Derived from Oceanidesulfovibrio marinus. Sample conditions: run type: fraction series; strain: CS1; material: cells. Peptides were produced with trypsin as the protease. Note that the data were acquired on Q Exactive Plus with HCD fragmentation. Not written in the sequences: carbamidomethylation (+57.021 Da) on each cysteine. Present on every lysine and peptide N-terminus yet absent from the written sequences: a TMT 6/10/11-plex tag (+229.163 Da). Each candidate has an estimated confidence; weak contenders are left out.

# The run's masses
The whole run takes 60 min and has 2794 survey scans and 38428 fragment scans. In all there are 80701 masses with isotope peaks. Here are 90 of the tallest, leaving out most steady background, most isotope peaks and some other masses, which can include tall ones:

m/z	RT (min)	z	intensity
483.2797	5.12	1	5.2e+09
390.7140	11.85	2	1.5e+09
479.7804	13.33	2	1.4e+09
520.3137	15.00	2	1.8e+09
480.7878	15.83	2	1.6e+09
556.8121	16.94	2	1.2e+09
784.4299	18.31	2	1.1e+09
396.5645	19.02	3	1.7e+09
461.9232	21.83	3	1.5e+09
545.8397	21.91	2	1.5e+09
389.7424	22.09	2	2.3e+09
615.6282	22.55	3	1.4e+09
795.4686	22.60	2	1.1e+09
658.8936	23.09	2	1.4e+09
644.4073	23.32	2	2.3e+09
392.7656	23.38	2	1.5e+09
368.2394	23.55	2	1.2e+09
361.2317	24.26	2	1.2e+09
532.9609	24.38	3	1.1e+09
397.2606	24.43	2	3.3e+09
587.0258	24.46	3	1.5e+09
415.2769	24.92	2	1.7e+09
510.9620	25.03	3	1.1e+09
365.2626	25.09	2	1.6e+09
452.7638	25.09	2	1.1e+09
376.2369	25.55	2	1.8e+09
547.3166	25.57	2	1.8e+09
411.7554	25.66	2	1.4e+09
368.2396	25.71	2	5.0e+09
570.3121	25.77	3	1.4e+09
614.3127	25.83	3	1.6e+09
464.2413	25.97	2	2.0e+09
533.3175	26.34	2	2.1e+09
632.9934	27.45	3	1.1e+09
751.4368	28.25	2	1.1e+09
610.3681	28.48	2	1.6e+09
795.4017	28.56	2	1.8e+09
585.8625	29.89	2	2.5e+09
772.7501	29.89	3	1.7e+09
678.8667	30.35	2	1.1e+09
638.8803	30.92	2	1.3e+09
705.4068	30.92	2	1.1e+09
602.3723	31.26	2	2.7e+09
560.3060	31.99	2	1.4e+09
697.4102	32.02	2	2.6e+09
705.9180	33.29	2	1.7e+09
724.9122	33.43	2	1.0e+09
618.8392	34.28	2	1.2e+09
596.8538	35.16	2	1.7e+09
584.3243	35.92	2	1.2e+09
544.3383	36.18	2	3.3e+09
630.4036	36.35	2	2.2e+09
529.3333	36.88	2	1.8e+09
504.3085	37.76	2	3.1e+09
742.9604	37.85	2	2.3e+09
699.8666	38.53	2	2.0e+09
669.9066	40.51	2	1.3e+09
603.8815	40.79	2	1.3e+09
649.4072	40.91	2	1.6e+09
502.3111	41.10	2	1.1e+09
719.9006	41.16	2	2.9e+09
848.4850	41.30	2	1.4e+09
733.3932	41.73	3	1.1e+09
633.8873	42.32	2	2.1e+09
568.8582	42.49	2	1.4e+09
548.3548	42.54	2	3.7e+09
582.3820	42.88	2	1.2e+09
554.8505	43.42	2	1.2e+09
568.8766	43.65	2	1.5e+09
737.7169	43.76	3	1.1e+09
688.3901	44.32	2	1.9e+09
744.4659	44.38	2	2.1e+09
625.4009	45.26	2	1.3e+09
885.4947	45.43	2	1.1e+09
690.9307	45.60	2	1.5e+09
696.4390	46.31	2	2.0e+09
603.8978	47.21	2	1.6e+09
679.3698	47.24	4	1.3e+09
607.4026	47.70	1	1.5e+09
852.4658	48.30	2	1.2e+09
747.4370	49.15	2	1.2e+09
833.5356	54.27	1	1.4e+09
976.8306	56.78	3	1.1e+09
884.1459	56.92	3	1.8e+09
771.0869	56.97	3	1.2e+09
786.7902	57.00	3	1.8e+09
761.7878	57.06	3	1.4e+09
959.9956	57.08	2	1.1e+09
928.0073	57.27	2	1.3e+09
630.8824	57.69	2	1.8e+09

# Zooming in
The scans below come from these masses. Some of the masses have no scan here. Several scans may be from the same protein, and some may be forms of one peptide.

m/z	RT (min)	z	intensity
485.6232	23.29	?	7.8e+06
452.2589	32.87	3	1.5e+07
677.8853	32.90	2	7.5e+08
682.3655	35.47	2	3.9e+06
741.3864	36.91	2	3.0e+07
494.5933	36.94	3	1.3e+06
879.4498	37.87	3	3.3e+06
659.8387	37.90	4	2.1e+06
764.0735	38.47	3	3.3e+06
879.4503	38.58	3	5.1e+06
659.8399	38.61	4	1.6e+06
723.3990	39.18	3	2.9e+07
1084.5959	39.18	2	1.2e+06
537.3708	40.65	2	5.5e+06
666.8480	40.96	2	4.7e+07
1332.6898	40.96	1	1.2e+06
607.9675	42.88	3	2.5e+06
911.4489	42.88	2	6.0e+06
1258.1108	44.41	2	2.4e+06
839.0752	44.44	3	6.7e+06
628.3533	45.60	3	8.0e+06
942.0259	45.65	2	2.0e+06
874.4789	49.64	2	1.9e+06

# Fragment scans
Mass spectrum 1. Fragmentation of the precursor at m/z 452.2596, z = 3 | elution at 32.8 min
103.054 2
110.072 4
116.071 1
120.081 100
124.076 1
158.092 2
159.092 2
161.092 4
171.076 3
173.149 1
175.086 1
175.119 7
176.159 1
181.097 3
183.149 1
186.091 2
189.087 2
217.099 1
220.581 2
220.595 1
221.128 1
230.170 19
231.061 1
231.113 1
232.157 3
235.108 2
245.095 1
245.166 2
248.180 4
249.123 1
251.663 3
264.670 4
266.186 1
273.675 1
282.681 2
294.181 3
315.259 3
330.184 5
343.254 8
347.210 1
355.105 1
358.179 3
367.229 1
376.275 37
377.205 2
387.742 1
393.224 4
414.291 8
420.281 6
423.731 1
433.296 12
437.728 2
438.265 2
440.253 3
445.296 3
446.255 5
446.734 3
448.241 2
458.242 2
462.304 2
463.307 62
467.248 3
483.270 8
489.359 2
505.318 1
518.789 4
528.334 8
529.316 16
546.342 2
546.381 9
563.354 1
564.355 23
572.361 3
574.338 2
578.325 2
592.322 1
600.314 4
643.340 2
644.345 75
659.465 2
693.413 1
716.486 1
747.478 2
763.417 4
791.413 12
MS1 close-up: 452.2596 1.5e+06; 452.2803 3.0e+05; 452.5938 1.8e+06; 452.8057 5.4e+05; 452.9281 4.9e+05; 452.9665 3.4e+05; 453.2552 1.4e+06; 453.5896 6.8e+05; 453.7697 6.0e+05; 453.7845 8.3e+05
What it could be:
* LADDFTSK	99%
Annotated peaks:
ion	m/z
y1	376.28
y2	463.31
y2^2	232.16
y3	564.36
y3^2	282.68
b1	343.25
b2	414.29
b3	529.32
b4	644.35
b5	791.41
y2-18	445.30
y3-18	546.34
y3-18^2	273.68
y4-18	693.41
y4-18^2	347.21
a1	315.26
a5	763.42
precursor-18^3	446.26
internal-TS-28	161.09
internal-TS-18	171.08
internal-TS	189.09
internal-FT-28	221.13
internal-DD	231.06
internal-FT-18	231.11
internal-FT	249.12
imm. F	120.08
tag ion	230.17

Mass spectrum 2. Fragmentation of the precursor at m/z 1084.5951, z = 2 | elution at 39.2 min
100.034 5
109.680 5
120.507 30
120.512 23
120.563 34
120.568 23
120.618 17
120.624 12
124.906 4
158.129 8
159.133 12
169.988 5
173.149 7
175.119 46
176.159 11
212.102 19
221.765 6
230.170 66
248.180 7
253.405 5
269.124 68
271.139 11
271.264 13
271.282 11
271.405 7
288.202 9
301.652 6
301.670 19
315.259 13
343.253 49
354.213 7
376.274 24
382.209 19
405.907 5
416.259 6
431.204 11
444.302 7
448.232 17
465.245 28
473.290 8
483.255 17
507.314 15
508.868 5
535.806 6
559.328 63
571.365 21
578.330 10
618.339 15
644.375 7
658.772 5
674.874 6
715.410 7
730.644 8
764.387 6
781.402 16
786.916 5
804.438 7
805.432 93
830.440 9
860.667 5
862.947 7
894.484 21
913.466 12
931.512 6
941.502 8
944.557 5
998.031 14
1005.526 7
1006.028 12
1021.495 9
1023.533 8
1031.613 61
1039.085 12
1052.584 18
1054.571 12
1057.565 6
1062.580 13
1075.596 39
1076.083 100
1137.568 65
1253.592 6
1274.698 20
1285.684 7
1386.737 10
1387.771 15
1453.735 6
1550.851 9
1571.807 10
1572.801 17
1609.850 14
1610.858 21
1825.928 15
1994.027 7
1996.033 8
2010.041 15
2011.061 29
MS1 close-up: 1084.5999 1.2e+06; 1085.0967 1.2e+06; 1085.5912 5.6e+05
What it could be:
* ITDKDNEIYGICLR	99%
Annotated peaks:
ion	m/z
y1	175.12
y2	288.20
y3	448.23
y5	618.34
y6	781.40
y7	894.48
y8	1023.53
y9	1137.57
y11	1609.85
y11^2	805.43
y12^2	862.95
y13	1825.93
y13^2	913.47
b1	343.25
b2	444.30
b3	559.33
b5	1031.61
b7	1274.70
b8	1387.77
b9	1550.85
b10^2	804.44
y3-17	431.20
y8-18	1005.53
a1	315.26
precursor-18^2	1075.60
precursor-17^2	1076.08
internal-DK	473.29
tag ion	230.17
y11 isotope	1610.86

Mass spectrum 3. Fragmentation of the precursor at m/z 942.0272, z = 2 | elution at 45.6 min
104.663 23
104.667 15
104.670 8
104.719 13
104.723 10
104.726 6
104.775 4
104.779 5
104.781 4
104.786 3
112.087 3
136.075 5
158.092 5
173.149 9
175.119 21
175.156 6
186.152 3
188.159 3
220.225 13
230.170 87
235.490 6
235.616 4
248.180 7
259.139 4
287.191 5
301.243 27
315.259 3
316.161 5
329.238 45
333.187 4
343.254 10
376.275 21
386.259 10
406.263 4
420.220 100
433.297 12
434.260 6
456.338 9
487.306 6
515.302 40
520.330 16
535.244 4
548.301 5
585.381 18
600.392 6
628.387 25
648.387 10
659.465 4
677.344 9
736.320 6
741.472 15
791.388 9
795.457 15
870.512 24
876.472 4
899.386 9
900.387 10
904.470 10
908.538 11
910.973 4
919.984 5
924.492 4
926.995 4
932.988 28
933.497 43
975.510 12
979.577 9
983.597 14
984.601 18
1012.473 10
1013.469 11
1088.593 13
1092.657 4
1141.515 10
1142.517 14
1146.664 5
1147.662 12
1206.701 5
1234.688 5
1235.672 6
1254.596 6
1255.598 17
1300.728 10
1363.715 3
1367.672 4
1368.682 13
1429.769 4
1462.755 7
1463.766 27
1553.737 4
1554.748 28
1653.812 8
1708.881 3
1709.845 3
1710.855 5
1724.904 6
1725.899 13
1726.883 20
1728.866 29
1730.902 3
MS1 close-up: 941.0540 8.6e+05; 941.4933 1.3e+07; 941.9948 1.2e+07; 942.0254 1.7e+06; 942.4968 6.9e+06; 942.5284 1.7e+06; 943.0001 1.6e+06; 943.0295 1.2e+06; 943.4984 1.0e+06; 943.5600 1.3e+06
What it could be:
* GFNENLALFQSGK	99%
Annotated peaks:
ion	m/z
y1	376.28
y2	433.30
y3	520.33
y4	648.39
y5	795.46
y6	908.54
y7	979.58
y8	1092.66
y9	1206.70
b1	287.19
b2	434.26
b3	548.30
b4	677.34
b5	791.39
b6	904.47
b7	975.51
b8	1088.59
b9	1235.67
b10	1363.72
a2	406.26
a6	876.47
tag ion	230.17

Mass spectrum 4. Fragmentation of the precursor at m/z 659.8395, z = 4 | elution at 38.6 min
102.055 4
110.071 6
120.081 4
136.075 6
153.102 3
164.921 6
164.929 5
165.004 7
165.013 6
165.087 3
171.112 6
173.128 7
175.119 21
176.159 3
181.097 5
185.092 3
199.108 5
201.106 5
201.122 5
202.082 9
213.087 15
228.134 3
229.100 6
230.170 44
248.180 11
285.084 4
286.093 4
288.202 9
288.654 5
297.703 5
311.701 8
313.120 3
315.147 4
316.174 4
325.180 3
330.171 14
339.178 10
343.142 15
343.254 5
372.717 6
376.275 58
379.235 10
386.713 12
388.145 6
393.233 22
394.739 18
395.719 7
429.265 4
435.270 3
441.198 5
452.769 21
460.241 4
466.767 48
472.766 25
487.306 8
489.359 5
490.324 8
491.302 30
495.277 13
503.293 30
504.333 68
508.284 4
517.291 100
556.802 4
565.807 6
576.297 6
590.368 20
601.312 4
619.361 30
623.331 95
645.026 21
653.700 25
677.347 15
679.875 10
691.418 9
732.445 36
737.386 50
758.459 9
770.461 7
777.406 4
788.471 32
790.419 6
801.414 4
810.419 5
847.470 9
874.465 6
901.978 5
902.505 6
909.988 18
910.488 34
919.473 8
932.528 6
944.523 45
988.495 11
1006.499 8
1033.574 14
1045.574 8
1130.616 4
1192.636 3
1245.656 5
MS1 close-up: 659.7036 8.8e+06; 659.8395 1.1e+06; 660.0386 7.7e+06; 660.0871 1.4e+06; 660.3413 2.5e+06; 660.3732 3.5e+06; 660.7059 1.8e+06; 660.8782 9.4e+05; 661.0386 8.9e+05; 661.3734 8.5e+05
What it could be:
* AQM[Oxidation]TLESINSADPMNPTVDK	99%
Annotated peaks:
ion	m/z
y1	376.28
y2	491.30
y3	590.37
y4	691.42
y5	788.47
y5^2	394.74
y6	902.51
y7	1033.57
y7^2	517.29
y8	1130.62
y8^2	565.81
y9	1245.66
y9^2	623.33
b2	429.27
b3	576.30
b4	677.35
b5	790.42
b6	919.47
b7	1006.50
y5-18	770.46
y7-18^2	508.28
y8-18^2	556.80
b7-18	988.50
internal-PMN	343.14
internal-NSAD	388.15
imm. E	102.06
tag ion	230.17

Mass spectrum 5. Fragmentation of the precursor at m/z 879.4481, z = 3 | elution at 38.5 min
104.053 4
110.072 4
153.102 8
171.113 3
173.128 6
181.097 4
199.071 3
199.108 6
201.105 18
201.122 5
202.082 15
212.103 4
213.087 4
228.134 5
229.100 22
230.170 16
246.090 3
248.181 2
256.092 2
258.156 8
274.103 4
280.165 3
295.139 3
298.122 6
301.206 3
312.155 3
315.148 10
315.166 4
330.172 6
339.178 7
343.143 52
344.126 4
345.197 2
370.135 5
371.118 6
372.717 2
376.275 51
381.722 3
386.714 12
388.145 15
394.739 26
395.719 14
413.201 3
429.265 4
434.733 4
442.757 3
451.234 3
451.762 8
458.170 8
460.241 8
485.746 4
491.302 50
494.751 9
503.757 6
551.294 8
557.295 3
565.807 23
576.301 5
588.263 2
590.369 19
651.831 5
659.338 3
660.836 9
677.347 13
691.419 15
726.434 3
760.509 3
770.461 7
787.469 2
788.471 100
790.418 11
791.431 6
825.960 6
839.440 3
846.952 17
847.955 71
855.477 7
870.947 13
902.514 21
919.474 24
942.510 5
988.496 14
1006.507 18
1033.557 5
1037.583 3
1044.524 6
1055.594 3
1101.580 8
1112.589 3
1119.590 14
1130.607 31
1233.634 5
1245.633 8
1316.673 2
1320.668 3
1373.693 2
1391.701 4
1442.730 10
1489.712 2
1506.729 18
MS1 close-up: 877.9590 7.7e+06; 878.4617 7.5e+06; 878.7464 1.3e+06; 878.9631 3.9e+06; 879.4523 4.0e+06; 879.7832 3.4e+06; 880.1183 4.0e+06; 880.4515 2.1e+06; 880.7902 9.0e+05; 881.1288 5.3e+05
The same neutral mass as scan 4, at another charge and at about the same time. Recurring here: scan 4's y4, y5, y5^2, y6, y7, y8, y8^2 and y9.
What it could be:
* AQM[Oxidation]TLESINSADPMNPTVDK	99%
Annotated peaks:
ion	m/z
y1	376.28
y2	491.30
y3	590.37
y4	691.42
y5	788.47
y5^2	394.74
y6	902.51
y6^2	451.76
y7	1033.56
y8	1130.61
y8^2	565.81
y9	1245.63
y10	1316.67
b1	301.21
b2	429.27
b3	576.30
b4	677.35
b6	919.47
b7	1006.51
b8	1119.59
b9	1233.63
b10	1320.67
b11	1391.70
b12	1506.73
y5-18	770.46
y6-18^2	442.76
y8-18	1112.59
y8-17^2	557.30
b4-18	659.34
b5-64	726.43
b6-64	855.48
b7-64	942.51
b7-18	988.50
b8-64	1055.59
b8-18	1101.58
b11-18	1373.69
b12-64	1442.73
b12-17	1489.71
internal-PT-28	171.11
internal-SI-28	173.13
internal-PT-18	181.10
internal-PT	199.11
internal-PM-28	201.11
internal-SI	201.12
internal-NS	202.08
internal-NP	212.10
internal-DP	213.09
internal-IN	228.13
internal-PM	229.10
internal-MN	246.09
internal-SAD-18	256.09
internal-SAD	274.10
internal-SIN	315.17
internal-PMN	343.14
internal-DPM	344.13
internal-NSAD	388.15
internal-PTVD	413.20
internal-DPMN	458.17
imm. M	104.05
tag ion	230.17

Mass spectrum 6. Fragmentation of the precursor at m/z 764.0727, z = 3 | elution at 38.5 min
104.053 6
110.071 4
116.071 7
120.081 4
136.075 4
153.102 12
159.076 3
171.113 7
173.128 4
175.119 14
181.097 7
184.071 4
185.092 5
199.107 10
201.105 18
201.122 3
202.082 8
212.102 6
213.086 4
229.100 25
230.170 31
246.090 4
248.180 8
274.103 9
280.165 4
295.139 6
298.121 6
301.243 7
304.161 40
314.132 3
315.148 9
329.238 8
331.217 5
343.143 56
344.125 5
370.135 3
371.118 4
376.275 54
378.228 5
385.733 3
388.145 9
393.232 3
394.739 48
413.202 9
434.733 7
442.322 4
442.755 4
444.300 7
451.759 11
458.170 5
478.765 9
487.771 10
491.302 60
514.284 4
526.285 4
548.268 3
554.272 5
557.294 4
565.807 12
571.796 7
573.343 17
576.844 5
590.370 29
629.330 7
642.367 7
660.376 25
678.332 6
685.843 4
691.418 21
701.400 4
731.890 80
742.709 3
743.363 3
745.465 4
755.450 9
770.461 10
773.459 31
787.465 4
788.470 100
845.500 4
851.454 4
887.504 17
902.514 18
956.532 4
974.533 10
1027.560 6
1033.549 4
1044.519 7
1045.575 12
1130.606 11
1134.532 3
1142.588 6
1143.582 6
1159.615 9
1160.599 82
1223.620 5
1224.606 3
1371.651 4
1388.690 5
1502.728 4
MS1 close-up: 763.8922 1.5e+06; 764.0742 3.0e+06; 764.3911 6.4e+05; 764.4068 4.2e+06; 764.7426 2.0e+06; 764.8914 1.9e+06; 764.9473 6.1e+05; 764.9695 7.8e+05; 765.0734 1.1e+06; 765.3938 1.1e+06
Against scan 5, this peptide measures about 346.13 Da lighter. Shared peaks include scan 5's y4, y5, y5^2, y6, y6^2, y7, y8 and y8^2. Shifted by that mass: scan 5's b4 to 331.22 (b1 here), b6 to 573.34 (b3 here), b7 to 660.38 (b4 here), b8 to 773.46 (b5 here), b9 to 887.50 (b6 here).
What it could be:
* TLESINSADPMNPTVDK	99%
Annotated peaks:
ion	m/z
y1	376.28
y2	491.30
y3	590.37
y4	691.42
y5	788.47
y5^2	394.74
y6	902.51
y6^2	451.76
y7	1033.55
y8	1130.61
y8^2	565.81
b1	331.22
b2	444.30
b3	573.34
b4	660.38
b5	773.46
b6	887.50
b7	974.53
b8	1045.58
b9	1160.60
b11	1388.69
b12	1502.73
y5-18	770.46
y5-18^2	385.73
y6-18^2	442.76
y8-17^2	557.29
b4-18	642.37
b5-18	755.45
b7-18	956.53
b8-18	1027.56
b9-18	1142.59
a5	745.47
internal-SA	159.08
internal-PT-28	171.11
internal-SI-28	173.13
internal-PT-18	181.10
internal-NS-18	184.07
internal-DP-28	185.09
internal-PT	199.11
internal-PM-28	201.11
internal-SI	201.12
internal-NS	202.08
internal-NP	212.10
internal-DP	213.09
internal-PM	229.10
internal-MN	246.09
internal-SAD	274.10
internal-PMN	343.14
internal-DPM	344.13
internal-NSAD	388.15
internal-PTVD	413.20
internal-DPMN	458.17
imm. M	104.05
tag ion	230.17
b9-18 isotope	1143.58

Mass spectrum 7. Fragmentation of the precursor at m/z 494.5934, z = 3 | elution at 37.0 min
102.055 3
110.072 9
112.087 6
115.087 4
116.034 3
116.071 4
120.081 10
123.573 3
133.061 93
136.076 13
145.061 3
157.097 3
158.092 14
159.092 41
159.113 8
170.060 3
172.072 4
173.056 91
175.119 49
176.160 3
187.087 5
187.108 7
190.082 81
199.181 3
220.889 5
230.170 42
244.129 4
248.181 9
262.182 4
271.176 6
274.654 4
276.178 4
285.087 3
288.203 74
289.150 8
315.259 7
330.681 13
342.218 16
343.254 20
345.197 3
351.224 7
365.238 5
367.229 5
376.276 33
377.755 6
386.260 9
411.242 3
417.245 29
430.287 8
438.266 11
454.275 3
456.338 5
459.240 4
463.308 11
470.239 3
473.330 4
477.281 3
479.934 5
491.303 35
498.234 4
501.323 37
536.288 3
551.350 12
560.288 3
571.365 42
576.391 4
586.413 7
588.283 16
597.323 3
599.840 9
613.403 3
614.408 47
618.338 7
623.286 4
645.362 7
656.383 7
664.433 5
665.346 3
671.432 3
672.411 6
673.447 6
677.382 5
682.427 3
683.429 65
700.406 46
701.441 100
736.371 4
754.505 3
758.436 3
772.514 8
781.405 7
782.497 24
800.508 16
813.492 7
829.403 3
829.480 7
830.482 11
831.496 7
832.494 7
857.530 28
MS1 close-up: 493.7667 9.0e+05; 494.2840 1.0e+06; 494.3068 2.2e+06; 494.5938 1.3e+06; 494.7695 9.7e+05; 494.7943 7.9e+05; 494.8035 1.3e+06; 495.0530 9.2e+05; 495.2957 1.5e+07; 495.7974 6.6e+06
Compared with scan 2, this peptide measures about 686.42 Da lighter. Shared peaks include that scan's y1, y2, y5 and y6. Moved by the same mass: that scan's b5 to 345.20 (b1 here), b7 to 588.28 (b3 here).
What it could be:
* DNEIYGICLR	90%
Annotated peaks:
ion	m/z
y1	175.12
y2	288.20
y5	618.34
y6	781.41
b1	345.20
b2	459.24
b3	588.28
y1-17	158.09
y2-17	271.18
a3	560.29
imm. E	102.06
imm. R-17	112.09
imm. Y	136.08
tag ion	230.17

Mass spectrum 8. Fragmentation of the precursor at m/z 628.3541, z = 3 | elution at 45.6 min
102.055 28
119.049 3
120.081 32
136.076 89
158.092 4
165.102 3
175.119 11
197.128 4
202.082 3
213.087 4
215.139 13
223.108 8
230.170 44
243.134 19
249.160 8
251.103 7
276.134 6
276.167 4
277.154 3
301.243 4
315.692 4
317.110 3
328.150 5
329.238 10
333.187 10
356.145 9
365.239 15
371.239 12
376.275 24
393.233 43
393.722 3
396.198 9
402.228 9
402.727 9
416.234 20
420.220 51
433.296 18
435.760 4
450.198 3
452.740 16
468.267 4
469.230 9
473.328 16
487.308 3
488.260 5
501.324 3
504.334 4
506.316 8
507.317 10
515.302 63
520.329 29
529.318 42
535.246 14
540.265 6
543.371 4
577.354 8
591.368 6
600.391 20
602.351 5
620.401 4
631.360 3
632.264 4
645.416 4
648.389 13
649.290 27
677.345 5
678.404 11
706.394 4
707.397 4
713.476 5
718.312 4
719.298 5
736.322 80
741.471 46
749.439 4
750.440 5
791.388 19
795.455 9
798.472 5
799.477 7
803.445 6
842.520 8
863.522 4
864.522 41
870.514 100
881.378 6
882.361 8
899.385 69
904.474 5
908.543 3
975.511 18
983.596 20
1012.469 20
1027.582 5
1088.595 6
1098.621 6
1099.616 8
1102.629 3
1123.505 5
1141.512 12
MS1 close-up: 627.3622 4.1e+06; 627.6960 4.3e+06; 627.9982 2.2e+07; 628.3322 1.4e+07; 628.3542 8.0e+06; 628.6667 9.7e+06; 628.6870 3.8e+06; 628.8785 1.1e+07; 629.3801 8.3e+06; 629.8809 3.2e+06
Same neutral mass as scan 3, in a different charge state and at about the same time. Recurring here: that scan's b7, b8, y1, y2, y3, y4, y5 and y6.
What it could be:
* GFNENLALFQSGK	90%
Annotated peaks:
ion	m/z
y1	376.28
y2	433.30
y3	520.33
y4	648.39
y5	795.46
y6	908.54
b4	677.35
b5	791.39
b6	904.47
b7	975.51
b8	1088.60
y4-17	631.36
y4-18^2	315.69
imm. E	102.06
imm. F	120.08
tag ion	230.17

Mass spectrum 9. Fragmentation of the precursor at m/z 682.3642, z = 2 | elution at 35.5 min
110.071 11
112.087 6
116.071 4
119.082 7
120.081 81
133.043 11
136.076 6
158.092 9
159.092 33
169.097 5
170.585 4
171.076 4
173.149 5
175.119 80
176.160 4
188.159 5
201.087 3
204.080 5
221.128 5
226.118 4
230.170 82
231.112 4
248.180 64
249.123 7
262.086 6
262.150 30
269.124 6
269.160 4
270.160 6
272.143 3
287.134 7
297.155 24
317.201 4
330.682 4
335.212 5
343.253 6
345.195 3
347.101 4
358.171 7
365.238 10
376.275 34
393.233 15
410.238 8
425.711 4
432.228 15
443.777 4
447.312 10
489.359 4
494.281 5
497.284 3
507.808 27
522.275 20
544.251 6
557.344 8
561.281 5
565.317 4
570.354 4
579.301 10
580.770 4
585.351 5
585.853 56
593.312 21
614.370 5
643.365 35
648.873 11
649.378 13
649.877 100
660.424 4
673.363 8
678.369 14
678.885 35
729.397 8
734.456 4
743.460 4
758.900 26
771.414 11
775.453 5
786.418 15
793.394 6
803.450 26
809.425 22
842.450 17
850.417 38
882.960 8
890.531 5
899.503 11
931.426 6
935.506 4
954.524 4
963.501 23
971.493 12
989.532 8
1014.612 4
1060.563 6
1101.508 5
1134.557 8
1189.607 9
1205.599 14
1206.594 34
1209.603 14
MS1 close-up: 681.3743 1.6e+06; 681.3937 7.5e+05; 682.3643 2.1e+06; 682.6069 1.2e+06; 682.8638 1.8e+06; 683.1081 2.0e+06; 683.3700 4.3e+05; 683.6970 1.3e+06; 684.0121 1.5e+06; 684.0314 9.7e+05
What it could be:
* YEAPIWAER	99%
Annotated peaks:
ion	m/z
y1	175.12
y4	561.28
y6	771.41
y7	842.45
y8	971.49
b1	393.23
b2	522.28
b3	593.31
b5	803.45
b6	989.53
b7	1060.56
b8	1189.61
y1-17	158.09
y2-17	287.13
y3-17	358.17
y4-17	544.25
a1	365.24
a2	494.28
a3	565.32
a5	775.45
precursor-18^2	673.36
imm. R-17	112.09
imm. Y	136.08
imm. W	159.09
tag ion	230.17

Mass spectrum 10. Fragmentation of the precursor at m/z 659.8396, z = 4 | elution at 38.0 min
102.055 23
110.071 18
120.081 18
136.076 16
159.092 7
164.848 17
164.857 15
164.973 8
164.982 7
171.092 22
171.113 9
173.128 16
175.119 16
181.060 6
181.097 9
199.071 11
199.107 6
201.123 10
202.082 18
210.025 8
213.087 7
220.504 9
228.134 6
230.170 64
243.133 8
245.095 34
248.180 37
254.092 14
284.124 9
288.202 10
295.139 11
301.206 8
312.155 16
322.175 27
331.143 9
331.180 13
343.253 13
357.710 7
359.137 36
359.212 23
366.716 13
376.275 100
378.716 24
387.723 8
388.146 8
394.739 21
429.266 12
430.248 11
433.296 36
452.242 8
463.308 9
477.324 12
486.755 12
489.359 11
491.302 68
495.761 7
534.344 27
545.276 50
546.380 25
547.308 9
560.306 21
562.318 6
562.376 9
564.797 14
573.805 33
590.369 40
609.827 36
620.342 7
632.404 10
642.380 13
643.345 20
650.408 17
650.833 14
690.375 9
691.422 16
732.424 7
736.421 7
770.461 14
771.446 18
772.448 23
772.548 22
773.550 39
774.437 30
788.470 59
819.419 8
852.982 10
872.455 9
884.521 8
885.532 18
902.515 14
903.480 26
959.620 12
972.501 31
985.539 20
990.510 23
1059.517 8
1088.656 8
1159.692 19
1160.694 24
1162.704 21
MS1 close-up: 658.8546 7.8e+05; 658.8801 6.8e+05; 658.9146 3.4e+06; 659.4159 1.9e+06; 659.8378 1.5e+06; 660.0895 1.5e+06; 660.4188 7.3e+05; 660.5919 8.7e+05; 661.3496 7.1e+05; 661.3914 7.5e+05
Same precursor as scan 4. A modification may sit on another residue here, which would move the fragments between the two sites. Recurring here: scan 4's b2, y1, y2, y3, y4, y5, y5^2 and y6.
What it could be:
* AQMTLESINSADPM[Oxidation]NPTVDK	95%
Annotated peaks:
ion	m/z
y1	376.28
y2	491.30
y3	590.37
y4	691.42
y5	788.47
y5^2	394.74
y6	902.52
y8^2	573.81
b1	301.21
b2	429.27
b3	560.31
b5	774.44
b6	903.48
b7	990.51
y5-18	770.46
y5-17	771.45
y8-18^2	564.80
b4-18	643.35
b7-18	972.50
internal-ADP	284.12
internal-PM[Oxidation]N	359.14
internal-NSAD	388.15
imm. E	102.06
tag ion	230.17

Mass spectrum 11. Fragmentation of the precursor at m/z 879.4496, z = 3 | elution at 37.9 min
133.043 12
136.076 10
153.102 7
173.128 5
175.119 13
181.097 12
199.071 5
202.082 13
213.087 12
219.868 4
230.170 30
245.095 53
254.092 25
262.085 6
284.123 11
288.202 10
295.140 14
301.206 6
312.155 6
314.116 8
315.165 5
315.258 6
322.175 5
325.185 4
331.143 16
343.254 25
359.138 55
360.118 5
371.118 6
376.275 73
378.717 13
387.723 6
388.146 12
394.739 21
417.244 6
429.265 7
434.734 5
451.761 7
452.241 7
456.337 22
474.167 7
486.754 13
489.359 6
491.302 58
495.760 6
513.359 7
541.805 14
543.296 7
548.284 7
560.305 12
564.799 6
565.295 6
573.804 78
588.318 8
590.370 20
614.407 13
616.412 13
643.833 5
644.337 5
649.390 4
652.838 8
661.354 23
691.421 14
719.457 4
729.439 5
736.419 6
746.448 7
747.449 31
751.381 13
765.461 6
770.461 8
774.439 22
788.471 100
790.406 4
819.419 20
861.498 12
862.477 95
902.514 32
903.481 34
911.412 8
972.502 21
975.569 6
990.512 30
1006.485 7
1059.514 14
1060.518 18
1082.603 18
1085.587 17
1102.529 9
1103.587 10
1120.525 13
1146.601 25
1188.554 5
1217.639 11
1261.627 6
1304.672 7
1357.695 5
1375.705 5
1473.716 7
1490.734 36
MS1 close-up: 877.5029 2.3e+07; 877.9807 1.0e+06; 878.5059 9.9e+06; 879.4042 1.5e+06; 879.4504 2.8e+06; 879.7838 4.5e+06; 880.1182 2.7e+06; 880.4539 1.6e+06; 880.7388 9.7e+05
Same neutral mass as scan 4, in a different charge state. A modification may sit on another residue here, which would move the fragments between the two sites. Shared peaks include scan 4's b2, y1, y2, y3, y4, y5, y5^2 and y6.
What it could be:
* AQMTLESINSADPM[Oxidation]NPTVDK	98%
Annotated peaks:
ion	m/z
y1	376.28
y2	491.30
y3	590.37
y4	691.42
y5	788.47
y5^2	394.74
y6	902.51
y6^2	451.76
y8	1146.60
y8^2	573.80
y9	1261.63
b1	301.21
b2	429.27
b3	560.31
b4	661.35
b5	774.44
b6	903.48
b7	990.51
b8	1103.59
b9	1217.64
b10	1304.67
b11	1375.71
b12	1490.73
y5-18	770.46
y8-64	1082.60
y8-64^2	541.81
y8-18^2	564.80
y8-17^2	565.30
b7-18	972.50
b8-18	1085.59
b11-18	1357.70
b12-17	1473.72
internal-NS	202.08
internal-DP	213.09
internal-PM[Oxidation]	245.10
internal-M[Oxidation]N	262.09
internal-ADP	284.12
internal-SIN	315.17
internal-PM[Oxidation]N	359.14
internal-NSAD	388.15
internal-DPM[Oxidation]N	474.17
tag ion	230.17

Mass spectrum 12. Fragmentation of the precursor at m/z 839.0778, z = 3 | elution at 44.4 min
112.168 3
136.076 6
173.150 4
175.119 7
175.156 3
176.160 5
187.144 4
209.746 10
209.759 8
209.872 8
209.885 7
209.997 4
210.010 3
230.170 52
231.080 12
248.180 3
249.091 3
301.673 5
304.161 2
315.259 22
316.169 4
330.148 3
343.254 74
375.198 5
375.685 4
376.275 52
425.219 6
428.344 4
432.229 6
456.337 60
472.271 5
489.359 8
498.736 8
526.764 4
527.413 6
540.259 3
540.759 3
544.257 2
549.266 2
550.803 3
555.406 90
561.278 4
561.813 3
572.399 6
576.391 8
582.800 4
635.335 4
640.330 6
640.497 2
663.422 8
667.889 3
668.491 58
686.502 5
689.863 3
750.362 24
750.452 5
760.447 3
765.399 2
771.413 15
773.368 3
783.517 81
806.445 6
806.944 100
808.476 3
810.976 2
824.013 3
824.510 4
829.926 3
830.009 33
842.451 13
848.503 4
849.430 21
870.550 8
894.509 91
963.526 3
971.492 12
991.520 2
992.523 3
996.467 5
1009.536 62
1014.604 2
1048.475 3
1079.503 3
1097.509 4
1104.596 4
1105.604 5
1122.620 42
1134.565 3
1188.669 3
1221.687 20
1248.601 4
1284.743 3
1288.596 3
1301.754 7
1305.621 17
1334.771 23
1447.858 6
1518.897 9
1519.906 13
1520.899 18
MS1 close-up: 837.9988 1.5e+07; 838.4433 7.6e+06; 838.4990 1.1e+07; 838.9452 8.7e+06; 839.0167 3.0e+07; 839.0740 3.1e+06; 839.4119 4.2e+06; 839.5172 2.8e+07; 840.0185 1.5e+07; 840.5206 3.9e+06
Compared with scan 9, the neutral mass is about 1151.50 Da heavier. Shared peaks include scan 9's y1, y4, y6, y7 and y8.
What it could be:
* GGQYDVM[Oxidation]TIGNYEAPIWAER	90%
Annotated peaks:
ion	m/z
y1	175.12
y2	304.16
y3	375.20
y4	561.28
y6	771.41
y7	842.45
y8	971.49
y9	1134.57
y10	1248.60
y11	1305.62
b3	472.27
b4	635.34
b5	750.36
b6	849.43
b7	996.47
b8	1097.51
y4-17	544.26
y11-17	1288.60
b8-18	1079.50
imm. Y	136.08
tag ion	230.17

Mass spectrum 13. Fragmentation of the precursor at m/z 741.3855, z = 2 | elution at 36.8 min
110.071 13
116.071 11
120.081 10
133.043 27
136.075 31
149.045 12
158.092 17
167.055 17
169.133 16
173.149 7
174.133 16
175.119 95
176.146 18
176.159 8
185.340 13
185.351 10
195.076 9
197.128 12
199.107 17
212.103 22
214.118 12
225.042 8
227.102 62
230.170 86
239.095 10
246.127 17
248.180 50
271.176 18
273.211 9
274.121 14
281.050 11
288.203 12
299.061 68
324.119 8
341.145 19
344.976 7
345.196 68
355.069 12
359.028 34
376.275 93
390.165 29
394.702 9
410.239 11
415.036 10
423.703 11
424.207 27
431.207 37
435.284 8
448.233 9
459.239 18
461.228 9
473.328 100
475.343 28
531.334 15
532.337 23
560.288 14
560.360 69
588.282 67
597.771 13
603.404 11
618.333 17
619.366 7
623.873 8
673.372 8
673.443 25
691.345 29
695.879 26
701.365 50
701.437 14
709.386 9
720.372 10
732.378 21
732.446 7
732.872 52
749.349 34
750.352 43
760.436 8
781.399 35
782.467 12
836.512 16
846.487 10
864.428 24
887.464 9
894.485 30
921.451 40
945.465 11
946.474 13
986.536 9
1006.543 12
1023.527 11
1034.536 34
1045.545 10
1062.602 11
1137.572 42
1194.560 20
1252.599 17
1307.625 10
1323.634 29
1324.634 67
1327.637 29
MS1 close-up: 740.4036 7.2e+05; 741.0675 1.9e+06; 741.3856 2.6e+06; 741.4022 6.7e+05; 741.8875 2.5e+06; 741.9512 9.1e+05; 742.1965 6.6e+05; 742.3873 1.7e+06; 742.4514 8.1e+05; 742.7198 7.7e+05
Same neutral mass as scan 7, in a different charge state and at about the same time. Shared peaks include scan 7's b1, b2, b3, y1, y2, y5 and y6.
What it could be:
* DNEIYGICLR	99%
Annotated peaks:
ion	m/z
y1	175.12
y2	288.20
y3	448.23
y5	618.33
y6	781.40
y7	894.49
y8	1023.53
y9	1137.57
b1	345.20
b2	459.24
b3	588.28
b4	701.37
b5	864.43
b6	921.45
b7	1034.54
b8	1194.56
y1-17	158.09
y2-17	271.18
y3-17	431.21
a3	560.29
a4	673.37
a7	1006.54
precursor-18^2	732.38
precursor-17^2	732.87
imm. C(cam)	133.04
imm. Y	136.08
tag ion	230.17

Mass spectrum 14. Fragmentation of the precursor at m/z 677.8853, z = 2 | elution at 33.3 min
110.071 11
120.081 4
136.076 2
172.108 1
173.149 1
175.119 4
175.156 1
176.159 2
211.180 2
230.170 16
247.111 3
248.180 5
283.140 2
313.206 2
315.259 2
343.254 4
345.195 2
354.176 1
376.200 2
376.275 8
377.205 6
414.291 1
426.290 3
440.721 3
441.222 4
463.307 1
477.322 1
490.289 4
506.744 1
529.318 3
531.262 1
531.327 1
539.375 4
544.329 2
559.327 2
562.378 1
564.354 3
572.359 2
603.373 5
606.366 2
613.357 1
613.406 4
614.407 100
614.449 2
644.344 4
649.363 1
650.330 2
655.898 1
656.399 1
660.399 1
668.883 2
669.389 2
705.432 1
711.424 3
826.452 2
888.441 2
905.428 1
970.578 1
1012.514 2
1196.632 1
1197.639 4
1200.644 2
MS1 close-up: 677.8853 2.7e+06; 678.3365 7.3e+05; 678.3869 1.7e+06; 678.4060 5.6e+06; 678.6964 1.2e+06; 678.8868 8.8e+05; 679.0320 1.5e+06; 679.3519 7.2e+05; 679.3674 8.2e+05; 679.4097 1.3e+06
The same neutral mass as scan 1, in a different charge state. Recurring here: scan 1's b1, b2, b3, b4, y1, y2 and y3.
What it could be:
* LADDFTSK	90%
Annotated peaks:
ion	m/z
y1	376.28
y2	463.31
y3	564.35
y4	711.42
y5	826.45
y7	1012.51
b1	343.25
b2	414.29
b3	529.32
b4	644.34
a1	315.26
precursor-18^2	668.88
imm. F	120.08
tag ion	230.17
precursor-18^2 isotope	669.39

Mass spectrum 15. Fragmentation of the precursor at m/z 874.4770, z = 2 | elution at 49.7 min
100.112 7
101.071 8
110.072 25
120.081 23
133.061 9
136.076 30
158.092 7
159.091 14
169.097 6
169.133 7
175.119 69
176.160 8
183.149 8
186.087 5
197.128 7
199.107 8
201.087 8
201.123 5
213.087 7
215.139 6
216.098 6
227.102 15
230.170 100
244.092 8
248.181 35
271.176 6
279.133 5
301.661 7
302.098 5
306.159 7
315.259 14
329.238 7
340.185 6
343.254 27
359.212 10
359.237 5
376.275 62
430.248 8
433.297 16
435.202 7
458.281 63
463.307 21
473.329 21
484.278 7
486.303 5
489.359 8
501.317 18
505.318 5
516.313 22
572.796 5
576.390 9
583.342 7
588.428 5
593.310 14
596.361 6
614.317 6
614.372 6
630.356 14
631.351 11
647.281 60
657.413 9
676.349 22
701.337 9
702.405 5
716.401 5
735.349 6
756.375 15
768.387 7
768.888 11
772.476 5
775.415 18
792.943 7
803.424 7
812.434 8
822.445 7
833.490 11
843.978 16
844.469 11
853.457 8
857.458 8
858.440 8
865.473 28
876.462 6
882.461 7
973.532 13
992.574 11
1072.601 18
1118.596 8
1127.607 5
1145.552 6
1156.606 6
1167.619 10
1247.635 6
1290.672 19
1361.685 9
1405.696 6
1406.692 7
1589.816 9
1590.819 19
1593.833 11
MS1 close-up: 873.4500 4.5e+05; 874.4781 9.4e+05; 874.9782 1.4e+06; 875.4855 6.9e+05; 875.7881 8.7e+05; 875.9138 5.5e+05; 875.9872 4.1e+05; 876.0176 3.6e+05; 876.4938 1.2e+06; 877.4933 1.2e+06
What it could be:
* LDW[Dioxidation]VTLEENVLR	90%
Annotated peaks:
ion	m/z
y1	175.12
y4	501.32
y5	630.36
y8	973.53
y9	1072.60
y10	1290.67
y11	1405.70
b1	343.25
b2	458.28
b3	676.35
b4	775.42
b5	876.46
b7	1118.60
b8	1247.64
b9	1361.69
y1-17	158.09
y2-17	271.18
a1	315.26
precursor-18^2	865.47
imm. W	159.09
tag ion	230.17
y11 isotope	1406.69

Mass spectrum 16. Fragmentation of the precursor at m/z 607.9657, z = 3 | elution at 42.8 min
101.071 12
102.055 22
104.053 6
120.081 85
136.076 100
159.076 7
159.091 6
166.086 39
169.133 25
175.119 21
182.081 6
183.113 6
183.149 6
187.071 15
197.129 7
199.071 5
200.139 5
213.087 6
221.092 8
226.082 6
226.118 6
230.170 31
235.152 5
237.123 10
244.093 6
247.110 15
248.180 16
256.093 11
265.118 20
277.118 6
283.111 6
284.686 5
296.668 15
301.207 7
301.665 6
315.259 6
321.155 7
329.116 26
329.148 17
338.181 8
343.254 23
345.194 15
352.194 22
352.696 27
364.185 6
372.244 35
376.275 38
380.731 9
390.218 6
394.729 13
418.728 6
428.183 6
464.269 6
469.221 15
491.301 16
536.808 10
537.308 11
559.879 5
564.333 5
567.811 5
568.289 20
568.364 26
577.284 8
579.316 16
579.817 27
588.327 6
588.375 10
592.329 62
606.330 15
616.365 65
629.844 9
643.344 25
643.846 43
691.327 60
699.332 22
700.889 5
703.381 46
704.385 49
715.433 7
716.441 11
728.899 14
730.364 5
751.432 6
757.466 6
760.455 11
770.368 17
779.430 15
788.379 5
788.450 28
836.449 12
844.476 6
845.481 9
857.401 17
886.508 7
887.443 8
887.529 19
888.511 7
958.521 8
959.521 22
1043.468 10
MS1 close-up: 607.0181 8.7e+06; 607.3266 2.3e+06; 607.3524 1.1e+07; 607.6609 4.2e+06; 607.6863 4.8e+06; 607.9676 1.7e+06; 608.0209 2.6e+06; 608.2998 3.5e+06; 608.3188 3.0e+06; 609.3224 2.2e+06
What it could be:
* AAPFYGESAMVMYR	99%
Annotated peaks:
ion	m/z
y1	175.12
y2	338.18
y3	469.22
y4	568.29
y5	699.33
y6	770.37
y7	857.40
y9	1043.47
b1	301.21
b2	372.24
b4	616.37
b5	779.43
b6	836.45
y2-17	321.16
a5	751.43
imm. E	102.06
imm. M	104.05
imm. F	120.08
imm. Y	136.08
tag ion	230.17

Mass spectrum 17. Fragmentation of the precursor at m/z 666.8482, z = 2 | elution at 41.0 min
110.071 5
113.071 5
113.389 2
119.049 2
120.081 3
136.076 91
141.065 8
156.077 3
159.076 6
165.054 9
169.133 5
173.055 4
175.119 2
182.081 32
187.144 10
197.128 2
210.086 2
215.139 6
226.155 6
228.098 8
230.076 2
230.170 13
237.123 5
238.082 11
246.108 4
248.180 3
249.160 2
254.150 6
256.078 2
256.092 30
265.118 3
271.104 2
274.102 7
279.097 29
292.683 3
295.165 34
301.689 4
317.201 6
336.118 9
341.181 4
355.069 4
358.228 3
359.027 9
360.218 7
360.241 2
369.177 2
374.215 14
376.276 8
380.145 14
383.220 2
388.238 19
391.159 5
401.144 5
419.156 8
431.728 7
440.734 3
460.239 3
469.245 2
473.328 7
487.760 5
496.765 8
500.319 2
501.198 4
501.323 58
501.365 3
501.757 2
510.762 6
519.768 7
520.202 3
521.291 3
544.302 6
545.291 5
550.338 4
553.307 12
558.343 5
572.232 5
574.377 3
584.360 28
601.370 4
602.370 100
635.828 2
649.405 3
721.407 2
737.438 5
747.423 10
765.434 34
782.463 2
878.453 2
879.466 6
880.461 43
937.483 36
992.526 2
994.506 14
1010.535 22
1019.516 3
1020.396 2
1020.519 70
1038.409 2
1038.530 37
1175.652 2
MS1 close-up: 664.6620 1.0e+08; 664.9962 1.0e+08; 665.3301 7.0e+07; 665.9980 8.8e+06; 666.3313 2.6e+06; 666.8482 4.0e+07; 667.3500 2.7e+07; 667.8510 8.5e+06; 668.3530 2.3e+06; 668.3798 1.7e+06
What it could be:
* SALTYDGTLY	99%
Annotated peaks:
ion	m/z
y1	182.08
y2	295.17
b1	317.20
b2	388.24
b3	501.32
b4	602.37
b5	765.43
b6	880.46
b7	937.48
b8	1038.53
b4-18	584.36
b5-18	747.42
b8-18	1020.52
a2	360.24
a3	473.33
a4	574.38
a5	737.44
a8	1010.54
internal-GT-18	141.07
internal-GT	159.08
internal-DG	173.06
internal-LT-28	187.14
internal-LT-18	197.13
internal-LT	215.14
internal-TY-28	237.12
internal-DGT-18	256.09
internal-TY	265.12
internal-DGT	274.10
internal-YD	279.10
internal-YDG	336.12
internal-TYD	380.15
imm. Y	136.08
tag ion	230.17

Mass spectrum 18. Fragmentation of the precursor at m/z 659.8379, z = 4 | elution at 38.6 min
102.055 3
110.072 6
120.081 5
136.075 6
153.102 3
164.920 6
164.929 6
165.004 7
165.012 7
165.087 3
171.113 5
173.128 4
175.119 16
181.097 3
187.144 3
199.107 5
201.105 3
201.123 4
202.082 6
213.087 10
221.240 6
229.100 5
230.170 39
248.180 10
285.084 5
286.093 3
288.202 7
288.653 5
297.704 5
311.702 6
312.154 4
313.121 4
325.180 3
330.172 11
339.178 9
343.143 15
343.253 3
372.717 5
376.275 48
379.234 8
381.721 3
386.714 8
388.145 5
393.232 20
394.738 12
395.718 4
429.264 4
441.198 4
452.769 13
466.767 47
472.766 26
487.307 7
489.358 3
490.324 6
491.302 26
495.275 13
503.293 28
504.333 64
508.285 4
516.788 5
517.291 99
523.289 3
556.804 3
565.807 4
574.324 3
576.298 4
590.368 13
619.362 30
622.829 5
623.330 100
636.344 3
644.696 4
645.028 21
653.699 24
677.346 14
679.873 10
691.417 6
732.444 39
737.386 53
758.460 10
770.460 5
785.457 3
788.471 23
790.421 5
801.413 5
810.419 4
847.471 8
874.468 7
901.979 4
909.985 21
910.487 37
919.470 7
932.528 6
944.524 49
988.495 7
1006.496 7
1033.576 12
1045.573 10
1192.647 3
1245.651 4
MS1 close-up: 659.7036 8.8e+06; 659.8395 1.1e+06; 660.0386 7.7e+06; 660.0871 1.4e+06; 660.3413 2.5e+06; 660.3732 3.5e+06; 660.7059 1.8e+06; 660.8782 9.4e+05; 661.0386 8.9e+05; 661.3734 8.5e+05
The same neutral mass as scan 5, at another charge and at about the same time. Shared peaks include that scan's y1, y2, y3, y4, y5, y5^2, y8^2 and y9.
What it could be:
* AQM[Oxidation]TLESINSADPMNPTVDK	99%
Annotated peaks:
ion	m/z
y1	376.28
y2	491.30
y3	590.37
y4	691.42
y5	788.47
y5^2	394.74
y8^2	565.81
y9	1245.65
y9^2	623.33
b2	429.26
b3	576.30
b4	677.35
b5	790.42
b6	919.47
b7	1006.50
y5-18	770.46
y8-18^2	556.80
b7-18	988.50
internal-PMN	343.14
internal-NSAD	388.15
imm. E	102.06
tag ion	230.17

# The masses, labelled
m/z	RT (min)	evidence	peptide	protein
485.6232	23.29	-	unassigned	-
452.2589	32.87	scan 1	LADDFTSK	Sugar ABC transporter substrate-binding protein (A0ABX6NKW4)
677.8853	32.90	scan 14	LADDFTSK	Sugar ABC transporter substrate-binding protein (A0ABX6NKW4)
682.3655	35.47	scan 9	YEAPIWAER	Sugar ABC transporter substrate-binding protein (A0ABX6NKW4)
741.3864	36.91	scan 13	DNEIYGICLR	Sugar ABC transporter substrate-binding protein (A0ABX6NKW4)
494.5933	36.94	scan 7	DNEIYGICLR	Sugar ABC transporter substrate-binding protein (A0ABX6NKW4)
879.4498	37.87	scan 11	AQMTLESINSADPM[Oxidation]NPTVDK	Sugar ABC transporter substrate-binding protein (A0ABX6NKW4)
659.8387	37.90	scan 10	AQMTLESINSADPM[Oxidation]NPTVDK	Sugar ABC transporter substrate-binding protein (A0ABX6NKW4)
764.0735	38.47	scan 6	TLESINSADPMNPTVDK	Sugar ABC transporter substrate-binding protein (A0ABX6NKW4)
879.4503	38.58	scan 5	AQM[Oxidation]TLESINSADPMNPTVDK	Sugar ABC transporter substrate-binding protein (A0ABX6NKW4)
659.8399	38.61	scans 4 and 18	AQM[Oxidation]TLESINSADPMNPTVDK	Sugar ABC transporter substrate-binding protein (A0ABX6NKW4)
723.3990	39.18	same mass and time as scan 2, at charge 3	ITDKDNEIYGICLR	Sugar ABC transporter substrate-binding protein (A0ABX6NKW4)
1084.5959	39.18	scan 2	ITDKDNEIYGICLR	Sugar ABC transporter substrate-binding protein (A0ABX6NKW4)
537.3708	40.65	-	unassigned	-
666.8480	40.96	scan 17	SALTYDGTLY	Sugar ABC transporter substrate-binding protein (A0ABX6NKW4)
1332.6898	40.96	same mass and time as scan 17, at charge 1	SALTYDGTLY	Sugar ABC transporter substrate-binding protein (A0ABX6NKW4)
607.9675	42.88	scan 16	AAPFYGESAMVMYR	Sugar ABC transporter substrate-binding protein (A0ABX6NKW4)
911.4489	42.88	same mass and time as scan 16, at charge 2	AAPFYGESAMVMYR	Sugar ABC transporter substrate-binding protein (A0ABX6NKW4)
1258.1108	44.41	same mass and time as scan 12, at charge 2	GGQYDVM[Oxidation]TIGNYEAPIWAER	Sugar ABC transporter substrate-binding protein (A0ABX6NKW4)
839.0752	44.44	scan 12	GGQYDVM[Oxidation]TIGNYEAPIWAER	Sugar ABC transporter substrate-binding protein (A0ABX6NKW4)
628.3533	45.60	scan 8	GFNENLALFQSGK	Sugar ABC transporter substrate-binding protein (A0ABX6NKW4)
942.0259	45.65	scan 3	GFNENLALFQSGK	Sugar ABC transporter substrate-binding protein (A0ABX6NKW4)
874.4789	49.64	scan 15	LDW[Dioxidation]VTLEENVLR	Sugar ABC transporter substrate-binding protein (A0ABX6NKW4)

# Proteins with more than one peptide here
- Scans 1, 2, 3, 4, 5, 6, 7, 8, 9, 10, 11, 12, 13, 14, 15, 16, 17 and 18: 11 peptides of Sugar ABC transporter substrate-binding protein (E8L03_11650, A0ABX6NKW4). These scans cover residues 31-38, 44-55, 66-85, 109-132, 159-172, 232-244 and 350-369 of its 426 residues.